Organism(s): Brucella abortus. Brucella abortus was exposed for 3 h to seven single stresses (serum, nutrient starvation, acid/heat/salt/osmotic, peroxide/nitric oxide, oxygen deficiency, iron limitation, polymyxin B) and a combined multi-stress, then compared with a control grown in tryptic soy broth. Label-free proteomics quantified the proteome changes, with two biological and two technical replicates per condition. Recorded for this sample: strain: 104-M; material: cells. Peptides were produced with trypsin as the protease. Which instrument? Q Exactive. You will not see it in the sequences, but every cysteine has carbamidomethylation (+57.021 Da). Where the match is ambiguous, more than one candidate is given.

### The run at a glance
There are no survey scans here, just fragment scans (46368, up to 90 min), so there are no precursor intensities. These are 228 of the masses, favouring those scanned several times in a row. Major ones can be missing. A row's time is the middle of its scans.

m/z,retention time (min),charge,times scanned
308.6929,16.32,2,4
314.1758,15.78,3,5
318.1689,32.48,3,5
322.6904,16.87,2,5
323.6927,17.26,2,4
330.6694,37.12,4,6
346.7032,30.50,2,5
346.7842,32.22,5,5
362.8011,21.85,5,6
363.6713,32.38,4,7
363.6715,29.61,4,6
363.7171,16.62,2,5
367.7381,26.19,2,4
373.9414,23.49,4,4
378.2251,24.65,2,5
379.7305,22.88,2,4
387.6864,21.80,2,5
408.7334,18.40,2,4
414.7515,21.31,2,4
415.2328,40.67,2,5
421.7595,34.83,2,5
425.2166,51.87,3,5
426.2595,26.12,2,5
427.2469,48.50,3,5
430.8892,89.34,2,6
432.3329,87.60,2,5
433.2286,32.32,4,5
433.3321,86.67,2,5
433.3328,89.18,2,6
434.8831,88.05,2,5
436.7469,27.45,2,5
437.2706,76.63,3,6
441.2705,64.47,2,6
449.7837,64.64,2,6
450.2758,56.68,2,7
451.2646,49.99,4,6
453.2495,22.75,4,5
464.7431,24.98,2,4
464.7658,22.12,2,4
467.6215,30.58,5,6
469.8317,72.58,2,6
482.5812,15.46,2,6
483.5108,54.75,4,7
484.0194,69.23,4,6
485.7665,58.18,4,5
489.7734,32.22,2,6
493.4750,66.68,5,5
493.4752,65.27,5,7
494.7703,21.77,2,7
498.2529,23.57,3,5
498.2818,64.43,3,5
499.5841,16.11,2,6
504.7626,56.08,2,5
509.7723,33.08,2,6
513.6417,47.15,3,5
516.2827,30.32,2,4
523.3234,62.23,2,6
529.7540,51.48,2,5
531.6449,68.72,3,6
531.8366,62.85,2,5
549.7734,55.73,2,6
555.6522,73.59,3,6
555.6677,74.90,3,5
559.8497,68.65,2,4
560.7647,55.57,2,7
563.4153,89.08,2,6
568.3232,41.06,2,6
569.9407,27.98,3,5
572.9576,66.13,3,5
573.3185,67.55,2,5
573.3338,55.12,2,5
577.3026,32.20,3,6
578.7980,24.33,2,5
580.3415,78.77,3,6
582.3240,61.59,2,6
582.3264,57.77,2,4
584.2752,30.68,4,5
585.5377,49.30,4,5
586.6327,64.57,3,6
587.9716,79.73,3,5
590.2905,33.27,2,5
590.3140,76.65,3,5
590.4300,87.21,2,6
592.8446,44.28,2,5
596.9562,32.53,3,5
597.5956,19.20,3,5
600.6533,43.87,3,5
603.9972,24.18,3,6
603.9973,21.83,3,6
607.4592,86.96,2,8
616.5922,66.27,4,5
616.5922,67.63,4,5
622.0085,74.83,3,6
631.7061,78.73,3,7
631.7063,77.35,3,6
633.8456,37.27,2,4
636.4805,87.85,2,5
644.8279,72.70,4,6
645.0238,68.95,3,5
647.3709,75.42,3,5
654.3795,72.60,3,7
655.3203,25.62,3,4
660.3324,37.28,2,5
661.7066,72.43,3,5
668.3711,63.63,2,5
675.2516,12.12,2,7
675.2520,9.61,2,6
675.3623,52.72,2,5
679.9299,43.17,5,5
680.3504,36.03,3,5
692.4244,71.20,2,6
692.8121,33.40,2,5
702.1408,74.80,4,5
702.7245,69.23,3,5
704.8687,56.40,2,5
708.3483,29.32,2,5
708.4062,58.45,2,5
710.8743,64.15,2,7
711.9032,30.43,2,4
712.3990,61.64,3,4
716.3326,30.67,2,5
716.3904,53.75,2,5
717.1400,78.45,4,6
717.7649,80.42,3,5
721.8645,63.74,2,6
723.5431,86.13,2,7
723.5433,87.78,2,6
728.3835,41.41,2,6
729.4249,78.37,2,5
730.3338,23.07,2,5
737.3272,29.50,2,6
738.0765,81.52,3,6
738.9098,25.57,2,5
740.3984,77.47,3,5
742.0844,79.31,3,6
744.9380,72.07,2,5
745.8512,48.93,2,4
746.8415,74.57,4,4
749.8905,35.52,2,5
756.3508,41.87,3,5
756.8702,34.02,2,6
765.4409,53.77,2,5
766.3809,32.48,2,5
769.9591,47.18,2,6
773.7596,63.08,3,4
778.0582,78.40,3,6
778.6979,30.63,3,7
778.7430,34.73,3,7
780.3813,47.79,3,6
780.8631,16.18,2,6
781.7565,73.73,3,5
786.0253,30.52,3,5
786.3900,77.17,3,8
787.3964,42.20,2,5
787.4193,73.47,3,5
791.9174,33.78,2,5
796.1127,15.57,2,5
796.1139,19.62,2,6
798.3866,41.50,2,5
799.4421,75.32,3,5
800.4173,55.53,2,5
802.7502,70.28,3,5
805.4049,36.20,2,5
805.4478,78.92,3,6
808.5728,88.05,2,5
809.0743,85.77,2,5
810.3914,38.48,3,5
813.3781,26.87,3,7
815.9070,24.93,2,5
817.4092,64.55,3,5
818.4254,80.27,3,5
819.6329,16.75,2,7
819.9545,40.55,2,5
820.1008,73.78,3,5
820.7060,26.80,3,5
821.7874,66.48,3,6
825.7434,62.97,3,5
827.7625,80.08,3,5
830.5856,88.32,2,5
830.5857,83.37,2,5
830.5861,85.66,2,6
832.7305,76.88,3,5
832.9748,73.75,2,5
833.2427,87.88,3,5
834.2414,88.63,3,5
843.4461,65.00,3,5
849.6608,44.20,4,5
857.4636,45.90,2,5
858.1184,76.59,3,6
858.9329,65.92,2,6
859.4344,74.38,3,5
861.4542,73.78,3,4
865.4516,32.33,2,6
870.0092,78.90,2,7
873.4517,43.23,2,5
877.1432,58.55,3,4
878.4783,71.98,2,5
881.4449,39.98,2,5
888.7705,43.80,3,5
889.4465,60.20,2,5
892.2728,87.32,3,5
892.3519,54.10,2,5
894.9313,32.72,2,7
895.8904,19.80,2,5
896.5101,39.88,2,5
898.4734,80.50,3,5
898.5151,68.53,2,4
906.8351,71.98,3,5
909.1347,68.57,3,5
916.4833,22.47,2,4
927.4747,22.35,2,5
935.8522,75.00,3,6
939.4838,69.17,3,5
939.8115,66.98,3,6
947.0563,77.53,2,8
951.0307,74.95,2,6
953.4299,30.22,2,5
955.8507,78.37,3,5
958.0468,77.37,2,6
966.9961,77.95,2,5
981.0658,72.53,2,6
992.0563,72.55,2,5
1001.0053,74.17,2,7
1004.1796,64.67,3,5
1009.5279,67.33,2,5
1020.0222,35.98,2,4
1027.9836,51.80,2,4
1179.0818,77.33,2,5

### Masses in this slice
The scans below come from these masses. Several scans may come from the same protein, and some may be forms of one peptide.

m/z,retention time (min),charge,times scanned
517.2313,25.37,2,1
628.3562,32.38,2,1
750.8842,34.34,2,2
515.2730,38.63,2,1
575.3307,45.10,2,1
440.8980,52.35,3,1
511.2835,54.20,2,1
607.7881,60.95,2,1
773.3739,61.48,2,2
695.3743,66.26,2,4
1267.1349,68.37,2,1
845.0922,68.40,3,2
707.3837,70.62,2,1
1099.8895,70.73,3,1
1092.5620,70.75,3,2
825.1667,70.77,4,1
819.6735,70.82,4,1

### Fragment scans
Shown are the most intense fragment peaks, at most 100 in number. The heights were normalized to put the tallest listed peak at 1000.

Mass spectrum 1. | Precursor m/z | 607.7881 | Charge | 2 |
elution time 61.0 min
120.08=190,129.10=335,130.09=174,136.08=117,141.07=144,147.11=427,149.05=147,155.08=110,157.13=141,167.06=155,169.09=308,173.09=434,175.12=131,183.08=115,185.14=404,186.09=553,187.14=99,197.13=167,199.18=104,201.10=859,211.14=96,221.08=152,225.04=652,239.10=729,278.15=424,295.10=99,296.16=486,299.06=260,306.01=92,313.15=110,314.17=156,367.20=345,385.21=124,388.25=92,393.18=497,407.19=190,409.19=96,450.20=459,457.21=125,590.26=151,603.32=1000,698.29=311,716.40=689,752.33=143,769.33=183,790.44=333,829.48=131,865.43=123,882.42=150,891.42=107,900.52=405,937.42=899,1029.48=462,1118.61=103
Peptide call: GQFLAPWDMK with a sodium ion in place of a proton (+21.982 Da) (unlocalised)
ID confidence: good
From: 2-dehydro-3-deoxyphosphooctonate aldolase (kdsA, Q57D06)
Annotated peaks: 120.08 -> imm. F | 129.10 -> y1-H2O | 130.09 -> y1-NH3 | 147.11 -> y1 | 186.09 -> b2 | 278.15 -> y2 | 698.29 -> y5 | 769.33 -> y6 | 882.42 -> y7 | 937.42 -> b8 | 1029.48 -> y8

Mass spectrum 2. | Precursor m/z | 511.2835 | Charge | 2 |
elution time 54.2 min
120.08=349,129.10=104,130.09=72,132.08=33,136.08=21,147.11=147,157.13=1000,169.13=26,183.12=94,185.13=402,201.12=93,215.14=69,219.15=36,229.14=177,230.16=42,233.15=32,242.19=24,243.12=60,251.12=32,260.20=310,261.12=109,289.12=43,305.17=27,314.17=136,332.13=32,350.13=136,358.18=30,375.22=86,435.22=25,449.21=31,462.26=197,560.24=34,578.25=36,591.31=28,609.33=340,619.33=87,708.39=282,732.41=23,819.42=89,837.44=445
Peptide call: ALEVFSDLK
ID confidence: firm
From: 2-dehydro-3-deoxyphosphooctonate aldolase (kdsA, Q57D06)
Annotated peaks: 120.08 -> imm. F | 129.10 -> y1-H2O | 130.09 -> y1-NH3 | 147.11 -> y1 | 157.13 -> a2 | 185.13 -> b2 | 242.19 -> y2-H2O | 260.20 -> y2 | 305.17 -> y5++ | 314.17 -> b3 | 332.13 -> int. FSD-H2O | 350.13 -> int. FSD | 375.22 -> y3 | 449.21 -> int. VFSD | 462.26 -> y4 | 591.31 -> y5-H2O | 609.33 -> y5 | 708.39 -> y6 | 819.42 -> y7-H2O | 837.44 -> y7

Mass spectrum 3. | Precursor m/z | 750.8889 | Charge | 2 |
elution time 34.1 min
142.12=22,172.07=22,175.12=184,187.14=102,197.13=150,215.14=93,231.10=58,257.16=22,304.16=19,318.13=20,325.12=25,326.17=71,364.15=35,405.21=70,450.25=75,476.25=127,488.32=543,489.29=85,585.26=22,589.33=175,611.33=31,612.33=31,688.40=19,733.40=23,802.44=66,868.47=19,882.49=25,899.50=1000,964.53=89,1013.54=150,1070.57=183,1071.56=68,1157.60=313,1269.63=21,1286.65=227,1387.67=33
Peptide call: ITESGNPNVLATER
ID confidence: firm
From: 2-dehydro-3-deoxyphosphooctonate aldolase (kdsA, Q57D06)
Annotated peaks: 172.07 -> int. GN | 175.12 -> y1 | 187.14 -> a2 | 197.13 -> b2-H2O | 215.14 -> b2 | 231.10 -> int. TE | 304.16 -> y2 | 318.13 -> int. TES | 326.17 -> b3-H2O | 405.21 -> y3 | 450.25 -> y8++ | 476.25 -> y4 | 589.33 -> y5 | 688.40 -> y6 | 802.44 -> y7 | 899.50 -> y8 | 1013.54 -> y9 | 1070.57 -> y10 | 1157.60 -> y11 | 1286.65 -> y12

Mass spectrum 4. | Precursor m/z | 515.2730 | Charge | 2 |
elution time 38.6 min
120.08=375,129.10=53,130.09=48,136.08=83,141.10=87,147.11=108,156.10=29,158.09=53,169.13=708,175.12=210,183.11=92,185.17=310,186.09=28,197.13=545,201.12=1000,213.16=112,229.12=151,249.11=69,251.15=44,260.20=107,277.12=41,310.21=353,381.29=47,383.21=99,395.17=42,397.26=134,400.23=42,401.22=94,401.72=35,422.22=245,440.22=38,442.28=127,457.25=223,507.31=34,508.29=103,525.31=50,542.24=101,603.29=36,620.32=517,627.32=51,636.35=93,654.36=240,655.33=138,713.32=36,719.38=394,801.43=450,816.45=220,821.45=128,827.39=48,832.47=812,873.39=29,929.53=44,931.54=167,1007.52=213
Peptide call: DLFEQHLK
ID confidence: firm
From: TIGR02453 family protein (BruAb1_1414, Q57C90)
Annotated peaks: 120.08 -> imm. F | 129.10 -> y1-H2O | 130.09 -> y1-NH3 | 147.11 -> y1 | 201.12 -> a2 | 229.12 -> b2 | 260.20 -> y2 | 395.17 -> int. EQH | 397.26 -> y3 | 401.22 -> y6++ | 508.29 -> y4-NH3 | 525.31 -> y4 | 542.24 -> int. FEQH | 636.35 -> y5-H2O | 654.36 -> y5 | 801.43 -> y6

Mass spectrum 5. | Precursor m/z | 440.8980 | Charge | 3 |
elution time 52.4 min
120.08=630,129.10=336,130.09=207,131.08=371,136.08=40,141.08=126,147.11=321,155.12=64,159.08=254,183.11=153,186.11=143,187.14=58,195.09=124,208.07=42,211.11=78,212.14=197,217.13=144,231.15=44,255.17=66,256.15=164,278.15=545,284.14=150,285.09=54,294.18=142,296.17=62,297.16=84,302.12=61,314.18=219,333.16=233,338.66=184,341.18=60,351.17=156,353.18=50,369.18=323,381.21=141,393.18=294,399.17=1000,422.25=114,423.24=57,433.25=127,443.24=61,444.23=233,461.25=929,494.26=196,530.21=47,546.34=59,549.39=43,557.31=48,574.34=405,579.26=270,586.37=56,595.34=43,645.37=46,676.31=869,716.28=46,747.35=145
Peptide call: KGQFLAPWDMK
ID confidence: firm
From: 2-dehydro-3-deoxyphosphooctonate aldolase (kdsA, Q57D06)
Annotated peaks: 120.08 -> imm. F | 129.10 -> y1-H2O | 130.09 -> y1-NH3 | 147.11 -> y1 | 256.15 -> int. PW-CO | 278.15 -> y2 | 284.14 -> int. PW | 297.16 -> b3-NH3 | 302.12 -> int. WD | 314.18 -> b3 | 338.66 -> y5++ | 393.18 -> y3 | 399.17 -> int. PWD | 433.25 -> a4 | 443.24 -> b4-H2O | 444.23 -> b4-NH3 | 461.25 -> b4 | 530.21 -> int. PWDM | 546.34 -> a5 | 557.31 -> b5-NH3 | 574.34 -> b5 | 579.26 -> y4 | 645.37 -> b6 | 676.31 -> y5 | 747.35 -> y6

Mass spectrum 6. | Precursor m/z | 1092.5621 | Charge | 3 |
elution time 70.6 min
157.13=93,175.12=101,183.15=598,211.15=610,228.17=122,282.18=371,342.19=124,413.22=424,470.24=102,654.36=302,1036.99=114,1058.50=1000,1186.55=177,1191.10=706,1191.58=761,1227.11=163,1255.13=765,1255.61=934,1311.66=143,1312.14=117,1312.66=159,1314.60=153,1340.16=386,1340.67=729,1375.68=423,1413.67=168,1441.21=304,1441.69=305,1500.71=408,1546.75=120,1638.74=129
Peptide call: ALPIMAGLGAPVIFDATHSVQQPGGQGGSTGGQR
ID confidence: good
From: 2-dehydro-3-deoxyphosphooctonate aldolase (kdsA, Q57D06)
Annotated peaks: 157.13 -> a2 | 175.12 -> y1 | 183.15 -> int. LP-CO | 211.15 -> int. LP | 282.18 -> b3 | 342.19 -> y3-H2O | 413.22 -> int. PIMA | 470.24 -> int. PIMAG | 654.36 -> b7 | 1058.50 -> y12 | 1186.55 -> y13 | 1191.10 -> y24++ | 1255.13 -> y26++ | 1311.66 -> y27++ | 1314.60 -> y14 | 1340.16 -> y28++ | 1375.68 -> y29++ | 1413.67 -> y15 | 1441.21 -> y30++ | 1500.71 -> y16

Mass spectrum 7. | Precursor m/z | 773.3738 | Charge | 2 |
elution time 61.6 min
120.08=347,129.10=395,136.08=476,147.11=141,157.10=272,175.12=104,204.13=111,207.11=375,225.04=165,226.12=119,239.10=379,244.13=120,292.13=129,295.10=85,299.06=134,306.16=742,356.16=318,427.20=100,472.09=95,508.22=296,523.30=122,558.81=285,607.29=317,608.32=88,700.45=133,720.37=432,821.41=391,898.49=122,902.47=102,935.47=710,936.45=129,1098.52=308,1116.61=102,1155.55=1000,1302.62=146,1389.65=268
Peptide call: GVSFGYNTLVSDMR
ID confidence: firm
From: 2-dehydro-3-deoxyphosphooctonate aldolase (kdsA, Q57D06)
Annotated peaks: 120.08 -> imm. F | 129.10 -> a2 | 136.08 -> imm. Y | 157.10 -> b2 | 175.12 -> y1 | 226.12 -> b3-H2O | 244.13 -> b3 | 292.13 -> int. SFG | 306.16 -> y2 | 508.22 -> y4 | 607.29 -> y5 | 720.37 -> y6 | 821.41 -> y7 | 935.47 -> y8 | 1098.52 -> y9 | 1155.55 -> y10 | 1302.62 -> y11 | 1389.65 -> y12

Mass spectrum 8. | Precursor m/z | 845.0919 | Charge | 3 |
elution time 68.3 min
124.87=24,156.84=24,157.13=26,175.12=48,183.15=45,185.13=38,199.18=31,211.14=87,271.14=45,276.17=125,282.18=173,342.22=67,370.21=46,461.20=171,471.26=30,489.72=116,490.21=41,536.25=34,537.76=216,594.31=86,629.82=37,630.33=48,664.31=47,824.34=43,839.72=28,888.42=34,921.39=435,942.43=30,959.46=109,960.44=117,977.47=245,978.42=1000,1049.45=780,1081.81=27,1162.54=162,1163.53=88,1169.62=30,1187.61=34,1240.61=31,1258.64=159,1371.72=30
Peptide call: VGNVTFSNSAPLALIAGPCQMETR
ID confidence: firm
From: 2-dehydro-3-deoxyphosphooctonate aldolase (kdsA, Q57D06)
Annotated peaks: 157.13 -> int. LA-CO | 175.12 -> y1 | 183.15 -> int. PL-CO | 185.13 -> int. LA | 211.14 -> int. PL | 271.14 -> b3 | 276.17 -> y2 | 282.18 -> int. APL | 342.22 -> a4 | 370.21 -> b4 | 461.20 -> y7++ | 471.26 -> b5 | 489.72 -> y8++ | 536.25 -> y4 | 664.31 -> y5 | 824.34 -> y6 | 888.42 -> b9-H2O | 921.39 -> y7 | 959.46 -> b10-H2O | 960.44 -> b10-NH3 | 977.47 -> b10 | 978.42 -> y8 | 1049.45 -> y9 | 1162.54 -> y10 | 1187.61 -> b12 | 1258.64 -> b13 | 1371.72 -> b14

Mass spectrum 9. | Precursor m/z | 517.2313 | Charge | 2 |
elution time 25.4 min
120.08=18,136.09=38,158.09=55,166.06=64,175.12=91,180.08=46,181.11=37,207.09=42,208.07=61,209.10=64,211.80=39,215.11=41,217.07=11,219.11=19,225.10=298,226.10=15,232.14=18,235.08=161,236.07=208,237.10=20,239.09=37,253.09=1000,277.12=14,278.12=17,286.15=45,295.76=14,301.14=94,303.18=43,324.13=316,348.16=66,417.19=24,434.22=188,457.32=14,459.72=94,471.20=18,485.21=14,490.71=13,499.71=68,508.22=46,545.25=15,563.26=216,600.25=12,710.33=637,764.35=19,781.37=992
Peptide call: DHAFEMAGR
ID confidence: firm
From: 2-dehydro-3-deoxyphosphooctonate aldolase (kdsA, Q57D06)
Annotated peaks: 120.08 -> imm. F | 158.09 -> y1-NH3 | 175.12 -> y1 | 181.11 -> int. HA-CO | 209.10 -> int. HA | 215.11 -> y2-NH3 | 219.11 -> int. AF | 225.10 -> a2 | 232.14 -> y2 | 235.08 -> b2-H2O | 253.09 -> b2 | 277.12 -> int. FE | 286.15 -> y3-NH3 | 303.18 -> y3 | 324.13 -> b3 | 348.16 -> int. AFE | 417.19 -> y4-NH3 | 434.22 -> y4 | 459.72 -> y8++ | 471.20 -> b4 | 485.21 -> int. HAFE | 508.22 -> p-H2O++ | 545.25 -> y5-H2O | 563.26 -> y5 | 600.25 -> b5 | 710.33 -> y6 | 781.37 -> y7

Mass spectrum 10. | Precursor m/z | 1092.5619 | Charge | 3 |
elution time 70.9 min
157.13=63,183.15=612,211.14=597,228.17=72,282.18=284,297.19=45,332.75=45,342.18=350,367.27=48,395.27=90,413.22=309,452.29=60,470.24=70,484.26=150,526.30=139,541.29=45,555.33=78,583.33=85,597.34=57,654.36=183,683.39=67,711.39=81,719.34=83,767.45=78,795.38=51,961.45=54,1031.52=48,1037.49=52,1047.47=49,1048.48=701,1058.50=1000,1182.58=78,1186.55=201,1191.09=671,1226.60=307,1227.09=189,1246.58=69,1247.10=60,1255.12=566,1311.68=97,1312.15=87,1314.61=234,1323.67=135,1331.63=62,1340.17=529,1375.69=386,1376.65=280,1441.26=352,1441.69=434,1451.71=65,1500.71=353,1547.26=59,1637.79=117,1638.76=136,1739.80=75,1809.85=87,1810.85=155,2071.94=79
Same precursor as scan 6 and at about the same time. Recurring here: that scan's y12, y13, y14, y16, y24++, y26++, y28++ and y29++.
Peptide call: ALPIMAGLGAPVIFDATHSVQQPGGQGGSTGGQR
ID confidence: firm
From: 2-dehydro-3-deoxyphosphooctonate aldolase (kdsA, Q57D06)
Annotated peaks: 157.13 -> a2 | 183.15 -> int. LP-CO | 211.14 -> int. LP | 282.18 -> b3 | 342.18 -> int. PIM | 367.27 -> a4 | 395.27 -> b4 | 413.22 -> int. PIMA | 470.24 -> int. PIMAG | 526.30 -> b5 | 583.33 -> int. PIMAGL | 597.34 -> b6 | 654.36 -> b7 | 719.34 -> y8 | 767.45 -> b8 | 961.45 -> y11 | 1058.50 -> y12 | 1182.58 -> y24-NH3++ | 1186.55 -> y13 | 1191.09 -> y24++ | 1226.60 -> y25++ | 1246.58 -> y26-NH3++ | 1255.12 -> y26++ | 1314.61 -> y14 | 1331.63 -> y28-NH3++ | 1340.17 -> y28++ | 1375.69 -> y29++ | 1500.71 -> y16 | 1637.79 -> y17 | 1809.85 -> y19 | 1810.85 -> y19 iso1 | 2071.94 -> y21

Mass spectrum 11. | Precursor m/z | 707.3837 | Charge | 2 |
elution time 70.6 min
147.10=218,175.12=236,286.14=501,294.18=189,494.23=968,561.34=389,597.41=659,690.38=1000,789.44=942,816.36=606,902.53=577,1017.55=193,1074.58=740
Peptide call: EPLGDLVETLTAR
ID confidence: firm
From: TIGR02453 family protein (BruAb1_1414, Q57C90)
Annotated peaks: 175.12 -> y1 | 286.14 -> int. LGD | 494.23 -> b5-H2O | 561.34 -> y5 | 690.38 -> y6 | 789.44 -> y7 | 902.53 -> y8 | 1017.55 -> y9 | 1074.58 -> y10

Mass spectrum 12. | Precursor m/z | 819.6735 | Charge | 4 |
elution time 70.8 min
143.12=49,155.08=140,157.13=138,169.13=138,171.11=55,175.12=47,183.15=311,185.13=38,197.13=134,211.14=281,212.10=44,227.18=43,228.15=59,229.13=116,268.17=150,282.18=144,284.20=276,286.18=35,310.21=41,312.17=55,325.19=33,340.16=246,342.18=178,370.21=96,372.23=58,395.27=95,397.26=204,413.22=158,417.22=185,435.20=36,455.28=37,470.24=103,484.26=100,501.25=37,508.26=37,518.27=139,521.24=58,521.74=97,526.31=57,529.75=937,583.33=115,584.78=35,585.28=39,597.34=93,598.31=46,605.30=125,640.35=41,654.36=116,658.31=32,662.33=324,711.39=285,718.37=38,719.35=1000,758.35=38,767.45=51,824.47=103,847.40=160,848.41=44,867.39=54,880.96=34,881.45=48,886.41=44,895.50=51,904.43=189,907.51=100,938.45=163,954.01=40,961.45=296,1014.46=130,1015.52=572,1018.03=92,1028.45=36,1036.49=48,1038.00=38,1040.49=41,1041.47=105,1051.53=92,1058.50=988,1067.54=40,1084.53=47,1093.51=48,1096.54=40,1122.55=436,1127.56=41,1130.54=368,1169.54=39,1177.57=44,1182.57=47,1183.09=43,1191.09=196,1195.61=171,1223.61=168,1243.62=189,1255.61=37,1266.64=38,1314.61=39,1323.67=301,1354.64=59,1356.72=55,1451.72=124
Same neutral mass as scan 6, in a different charge state and at about the same time. The peaks in common include scan 6's b3, b7, y1, y12, y14 and y24++.
Peptide call: ALPIMAGLGAPVIFDATHSVQQPGGQGGSTGGQR
ID confidence: firm
From: 2-dehydro-3-deoxyphosphooctonate aldolase (kdsA, Q57D06)
Annotated peaks: 143.12 -> int. GL-CO | 155.08 -> int. PG | 157.13 -> a2 | 169.13 -> int. PV-CO | 171.11 -> int. GL | 175.12 -> y1 | 183.15 -> int. LP-CO | 185.13 -> b2 | 197.13 -> int. PV | 211.14 -> int. LP | 212.10 -> int. PGG | 268.17 -> int. APV | 282.18 -> b3 | 310.21 -> int. PVI | 325.19 -> int. GAPV | 340.16 -> int. QPGG | 395.27 -> b4 | 413.22 -> int. PIMA | 417.22 -> y4 | 470.24 -> int. PIMAG | 501.25 -> y5-NH3 | 518.27 -> y5 | 521.24 -> y12-NH3++ | 526.31 -> b5 | 529.75 -> y12++ | 583.33 -> int. PIMAGL | 584.78 -> y13-H2O++ | 585.28 -> y13-NH3++ | 597.34 -> b6 | 605.30 -> y6 | 654.36 -> b7 | 662.33 -> y7 | 719.35 -> y8 | 767.45 -> b8 | 824.47 -> b9 | 847.40 -> y9 | 886.41 -> y10-H2O | 895.50 -> b10 | 904.43 -> y10 | 961.45 -> y11 | 1036.49 -> y21++ | 1040.49 -> y12-H2O | 1041.47 -> y12-NH3 | 1058.50 -> y12 | 1169.54 -> y13-NH3 | 1182.57 -> y24-NH3++ | 1191.09 -> y24++ | 1314.61 -> y14

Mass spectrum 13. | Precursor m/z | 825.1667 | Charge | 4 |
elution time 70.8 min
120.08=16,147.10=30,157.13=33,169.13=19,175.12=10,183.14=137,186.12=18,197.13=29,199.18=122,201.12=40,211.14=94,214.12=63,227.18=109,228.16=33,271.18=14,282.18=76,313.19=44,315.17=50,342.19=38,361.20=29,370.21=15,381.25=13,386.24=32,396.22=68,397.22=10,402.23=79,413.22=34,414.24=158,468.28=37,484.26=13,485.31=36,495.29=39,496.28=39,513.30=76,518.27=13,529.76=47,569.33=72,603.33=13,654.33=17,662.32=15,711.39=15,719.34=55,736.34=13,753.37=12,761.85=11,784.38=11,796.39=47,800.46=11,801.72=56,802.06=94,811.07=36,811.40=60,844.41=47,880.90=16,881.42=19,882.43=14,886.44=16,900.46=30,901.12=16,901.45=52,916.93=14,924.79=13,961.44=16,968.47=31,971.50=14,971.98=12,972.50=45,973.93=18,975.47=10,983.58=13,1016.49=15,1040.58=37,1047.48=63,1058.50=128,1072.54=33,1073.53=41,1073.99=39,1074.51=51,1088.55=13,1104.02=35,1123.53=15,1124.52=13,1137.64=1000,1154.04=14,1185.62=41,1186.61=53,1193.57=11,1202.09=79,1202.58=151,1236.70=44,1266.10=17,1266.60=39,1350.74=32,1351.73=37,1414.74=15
Peptide call: no confident match

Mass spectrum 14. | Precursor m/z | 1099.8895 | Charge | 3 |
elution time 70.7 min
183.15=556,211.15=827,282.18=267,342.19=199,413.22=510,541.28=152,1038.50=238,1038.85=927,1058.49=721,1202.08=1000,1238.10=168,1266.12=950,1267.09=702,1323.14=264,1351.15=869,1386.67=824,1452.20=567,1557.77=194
Peptide call: ALPIMAGLGAPVIFDATHSVQQPGGQGGSTGGQR and a sodium ion in place of a proton (+21.982 Da), position not fixed by the fragments
ID confidence: tentative
From: 2-dehydro-3-deoxyphosphooctonate aldolase (kdsA, Q57D06), if the peptide is right
Annotated peaks: 282.18 -> b3 | 342.19 -> int. PIM | 413.22 -> int. PIMA | 1058.49 -> y12 | 1202.08 -> y24++ | 1266.12 -> y26++ | 1351.15 -> y28++ | 1386.67 -> y29++ | 1452.20 -> y30++

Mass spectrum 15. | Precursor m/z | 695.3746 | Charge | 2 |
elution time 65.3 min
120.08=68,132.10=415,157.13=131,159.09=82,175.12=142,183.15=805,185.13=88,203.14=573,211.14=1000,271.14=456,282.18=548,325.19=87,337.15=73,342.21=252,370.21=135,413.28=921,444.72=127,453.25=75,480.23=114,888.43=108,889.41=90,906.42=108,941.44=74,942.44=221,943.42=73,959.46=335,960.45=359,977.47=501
Compared with scan 8, this peptide measures about 1143.52 Da lighter. Shared peaks include that scan's b3, b4 and b10.
Peptide call: VGNVTFSNSAPLAL
ID confidence: good
From: 2-dehydro-3-deoxyphosphooctonate aldolase (kdsA, Q57D06)
Annotated peaks: 120.08 -> imm. F | 132.10 -> y1 | 183.15 -> int. PL-CO | 185.13 -> y2-H2O | 203.14 -> y2 | 211.14 -> int. PL | 271.14 -> b3 | 282.18 -> int. APL | 342.21 -> a4 | 370.21 -> b4 | 413.28 -> y4 | 453.25 -> b5-H2O | 888.43 -> b9-H2O | 889.41 -> b9-NH3 | 906.42 -> b9 | 959.46 -> b10-H2O | 960.45 -> b10-NH3 | 977.47 -> b10

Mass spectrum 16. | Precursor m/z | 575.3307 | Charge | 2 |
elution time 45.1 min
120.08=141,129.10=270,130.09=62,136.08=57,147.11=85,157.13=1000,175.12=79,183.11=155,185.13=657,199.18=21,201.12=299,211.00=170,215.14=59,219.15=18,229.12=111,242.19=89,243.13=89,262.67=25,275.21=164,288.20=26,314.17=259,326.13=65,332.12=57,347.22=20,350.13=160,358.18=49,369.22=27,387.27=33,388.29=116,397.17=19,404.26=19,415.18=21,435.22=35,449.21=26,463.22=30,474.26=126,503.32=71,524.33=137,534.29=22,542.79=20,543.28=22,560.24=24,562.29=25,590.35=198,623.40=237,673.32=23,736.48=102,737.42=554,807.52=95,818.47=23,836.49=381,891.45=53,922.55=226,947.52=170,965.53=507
Compared with scan 2, this peptide measures about 128.09 Da heavier. The peaks in common include scan 2's b2, b3 and y1. Moved by the same mass, divided by the ion's charge: that scan's y2 to 388.29 (y3 here), y3 to 503.32 (y4 here), y4 to 590.35 (y5 here), y5 to 737.42 (y6 here), y5++ to 369.22 (y6++ here).
Peptide call: ALEVFSDLKK
ID confidence: firm
From: 2-dehydro-3-deoxyphosphooctonate aldolase (kdsA, Q57D06)
Annotated peaks: 120.08 -> imm. F | 129.10 -> y1-H2O | 130.09 -> y1-NH3 | 147.11 -> y1 | 157.13 -> a2 | 185.13 -> b2 | 215.14 -> int. LE-CO | 242.19 -> int. LK | 243.13 -> int. LE | 275.21 -> y2 | 314.17 -> b3 | 332.12 -> int. FSD-H2O | 350.13 -> int. FSD | 369.22 -> y6++ | 388.29 -> y3 | 449.21 -> int. VFSD | 463.22 -> int. EVFS | 474.26 -> y8-H2O++ | 503.32 -> y4 | 590.35 -> y5 | 737.42 -> y6 | 818.47 -> y7-H2O | 836.49 -> y7 | 947.52 -> y8-H2O | 965.53 -> y8
Probable second peptide in the scan: EVDAIVHVLR [z=2] - 175.12 -> y1 | 229.12 -> b2 | 288.20 -> y2 | 387.27 -> y3 | 524.33 -> y4 | 623.40 -> y5 | 736.48 -> y6 | 807.52 -> y7 | 922.55 -> y8

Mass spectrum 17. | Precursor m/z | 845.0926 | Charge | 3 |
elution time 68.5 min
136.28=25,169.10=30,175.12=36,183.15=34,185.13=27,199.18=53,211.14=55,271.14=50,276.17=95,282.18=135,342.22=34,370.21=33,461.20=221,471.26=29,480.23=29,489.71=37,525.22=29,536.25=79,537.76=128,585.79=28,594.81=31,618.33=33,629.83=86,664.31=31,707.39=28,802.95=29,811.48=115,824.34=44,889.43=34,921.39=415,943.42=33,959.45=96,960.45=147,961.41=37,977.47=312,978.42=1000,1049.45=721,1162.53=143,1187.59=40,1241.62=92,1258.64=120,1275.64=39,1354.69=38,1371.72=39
The same precursor as scan 8 and at about the same time. Shared peaks include scan 8's y5, y6, y7, y7++, y8, y8++, y9 and y10.
Peptide call: VGNVTFSNSAPLALIAGPCQMETR
ID confidence: firm
From: 2-dehydro-3-deoxyphosphooctonate aldolase (kdsA, Q57D06)
Annotated peaks: 169.10 -> int. AP | 175.12 -> y1 | 183.15 -> int. PL-CO | 185.13 -> int. LA | 211.14 -> int. PL | 271.14 -> b3 | 276.17 -> y2 | 282.18 -> int. APL | 342.22 -> a4 | 370.21 -> b4 | 461.20 -> y7++ | 471.26 -> b5 | 489.71 -> y8++ | 525.22 -> y9++ | 536.25 -> y4 | 618.33 -> b6 | 664.31 -> y5 | 824.34 -> y6 | 921.39 -> y7 | 959.45 -> b10-H2O | 960.45 -> b10-NH3 | 977.47 -> b10 | 978.42 -> y8 | 1049.45 -> y9 | 1162.53 -> y10 | 1187.59 -> b12 | 1241.62 -> b13-NH3 | 1258.64 -> b13 | 1275.64 -> y11 | 1354.69 -> b14-NH3 | 1371.72 -> b14

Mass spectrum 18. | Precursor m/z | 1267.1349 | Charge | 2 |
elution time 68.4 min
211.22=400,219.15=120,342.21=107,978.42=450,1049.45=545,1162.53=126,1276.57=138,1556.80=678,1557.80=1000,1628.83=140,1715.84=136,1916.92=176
The same neutral mass as scan 17, in a different charge state and at about the same time. Recurring here: that scan's y8, y9 and y10.
Peptide call: VGNVTFSNSAPLALIAGPCQMETR
ID confidence: tentative
From: 2-dehydro-3-deoxyphosphooctonate aldolase (kdsA, Q57D06), if the peptide is right
Annotated peaks: 978.42 -> y8 | 1049.45 -> y9 | 1162.53 -> y10 | 1556.80 -> y14 | 1557.80 -> y14 iso1

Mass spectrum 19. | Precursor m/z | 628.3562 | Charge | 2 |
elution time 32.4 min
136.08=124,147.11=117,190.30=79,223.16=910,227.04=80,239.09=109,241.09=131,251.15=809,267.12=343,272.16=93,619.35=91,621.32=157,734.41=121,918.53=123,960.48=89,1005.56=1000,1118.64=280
Peptide call: HLSALLSQTGTK
ID confidence: firm
From: TIGR02453 family protein (BruAb1_1414, Q57C90)
Annotated peaks: 147.11 -> y1 | 223.16 -> a2 | 251.15 -> b2 | 272.16 -> int. LSA | 619.35 -> p-H2O++ | 621.32 -> y6 | 734.41 -> y7 | 918.53 -> y9 | 1005.56 -> y10 | 1118.64 -> y11

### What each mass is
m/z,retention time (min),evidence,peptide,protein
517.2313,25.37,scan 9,DHAFEMAGR,kdsA
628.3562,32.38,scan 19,HLSALLSQTGTK,TIGR02453 family protein (Q57C90)
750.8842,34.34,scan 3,ITESGNPNVLATER,kdsA
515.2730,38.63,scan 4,DLFEQHLK,TIGR02453 family protein (Q57C90)
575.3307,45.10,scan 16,ALEVFSDLKK,kdsA
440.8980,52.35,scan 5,KGQFLAPWDMK,kdsA
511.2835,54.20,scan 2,ALEVFSDLK,kdsA
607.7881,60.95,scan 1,GQFLAPWDMK with a sodium ion in place of a proton (+21.982 Da) (unlocalised),kdsA
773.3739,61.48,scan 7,GVSFGYNTLVSDMR,kdsA
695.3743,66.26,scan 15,VGNVTFSNSAPLAL,kdsA
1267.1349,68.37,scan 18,VGNVTFSNSAPLALIAGPCQMETR (uncertain),"kdsA, if the peptide is right"
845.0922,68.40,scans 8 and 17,VGNVTFSNSAPLALIAGPCQMETR,kdsA
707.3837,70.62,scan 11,EPLGDLVETLTAR,TIGR02453 family protein (Q57C90)
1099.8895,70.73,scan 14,"ALPIMAGLGAPVIFDATHSVQQPGGQGGSTGGQR, carrying a sodium ion in place of a proton (+21.982 Da) at an undetermined site (only a guess)","kdsA, if the peptide is right"
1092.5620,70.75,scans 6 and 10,ALPIMAGLGAPVIFDATHSVQQPGGQGGSTGGQR,kdsA
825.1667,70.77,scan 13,unassigned,-
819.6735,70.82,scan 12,ALPIMAGLGAPVIFDATHSVQQPGGQGGSTGGQR,kdsA

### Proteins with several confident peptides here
- Scans 1, 2, 3, 5, 6, 7, 8, 9, 10, 12, 15, 16 and 17: 10 peptides of 2-dehydro-3-deoxyphosphooctonate aldolase (kdsA, Q57D06). These scans cover residues 10-42, 79-88, 141-151 and 157-218 of its 277 residues. Scans 14 and 18 may belong here too.
- Scans 4, 11 and 19: 3 peptides of TIGR02453 family protein (BruAb1_1414, Q57C90). These scans cover residues 32-52 and 87-98 of its 234 residues.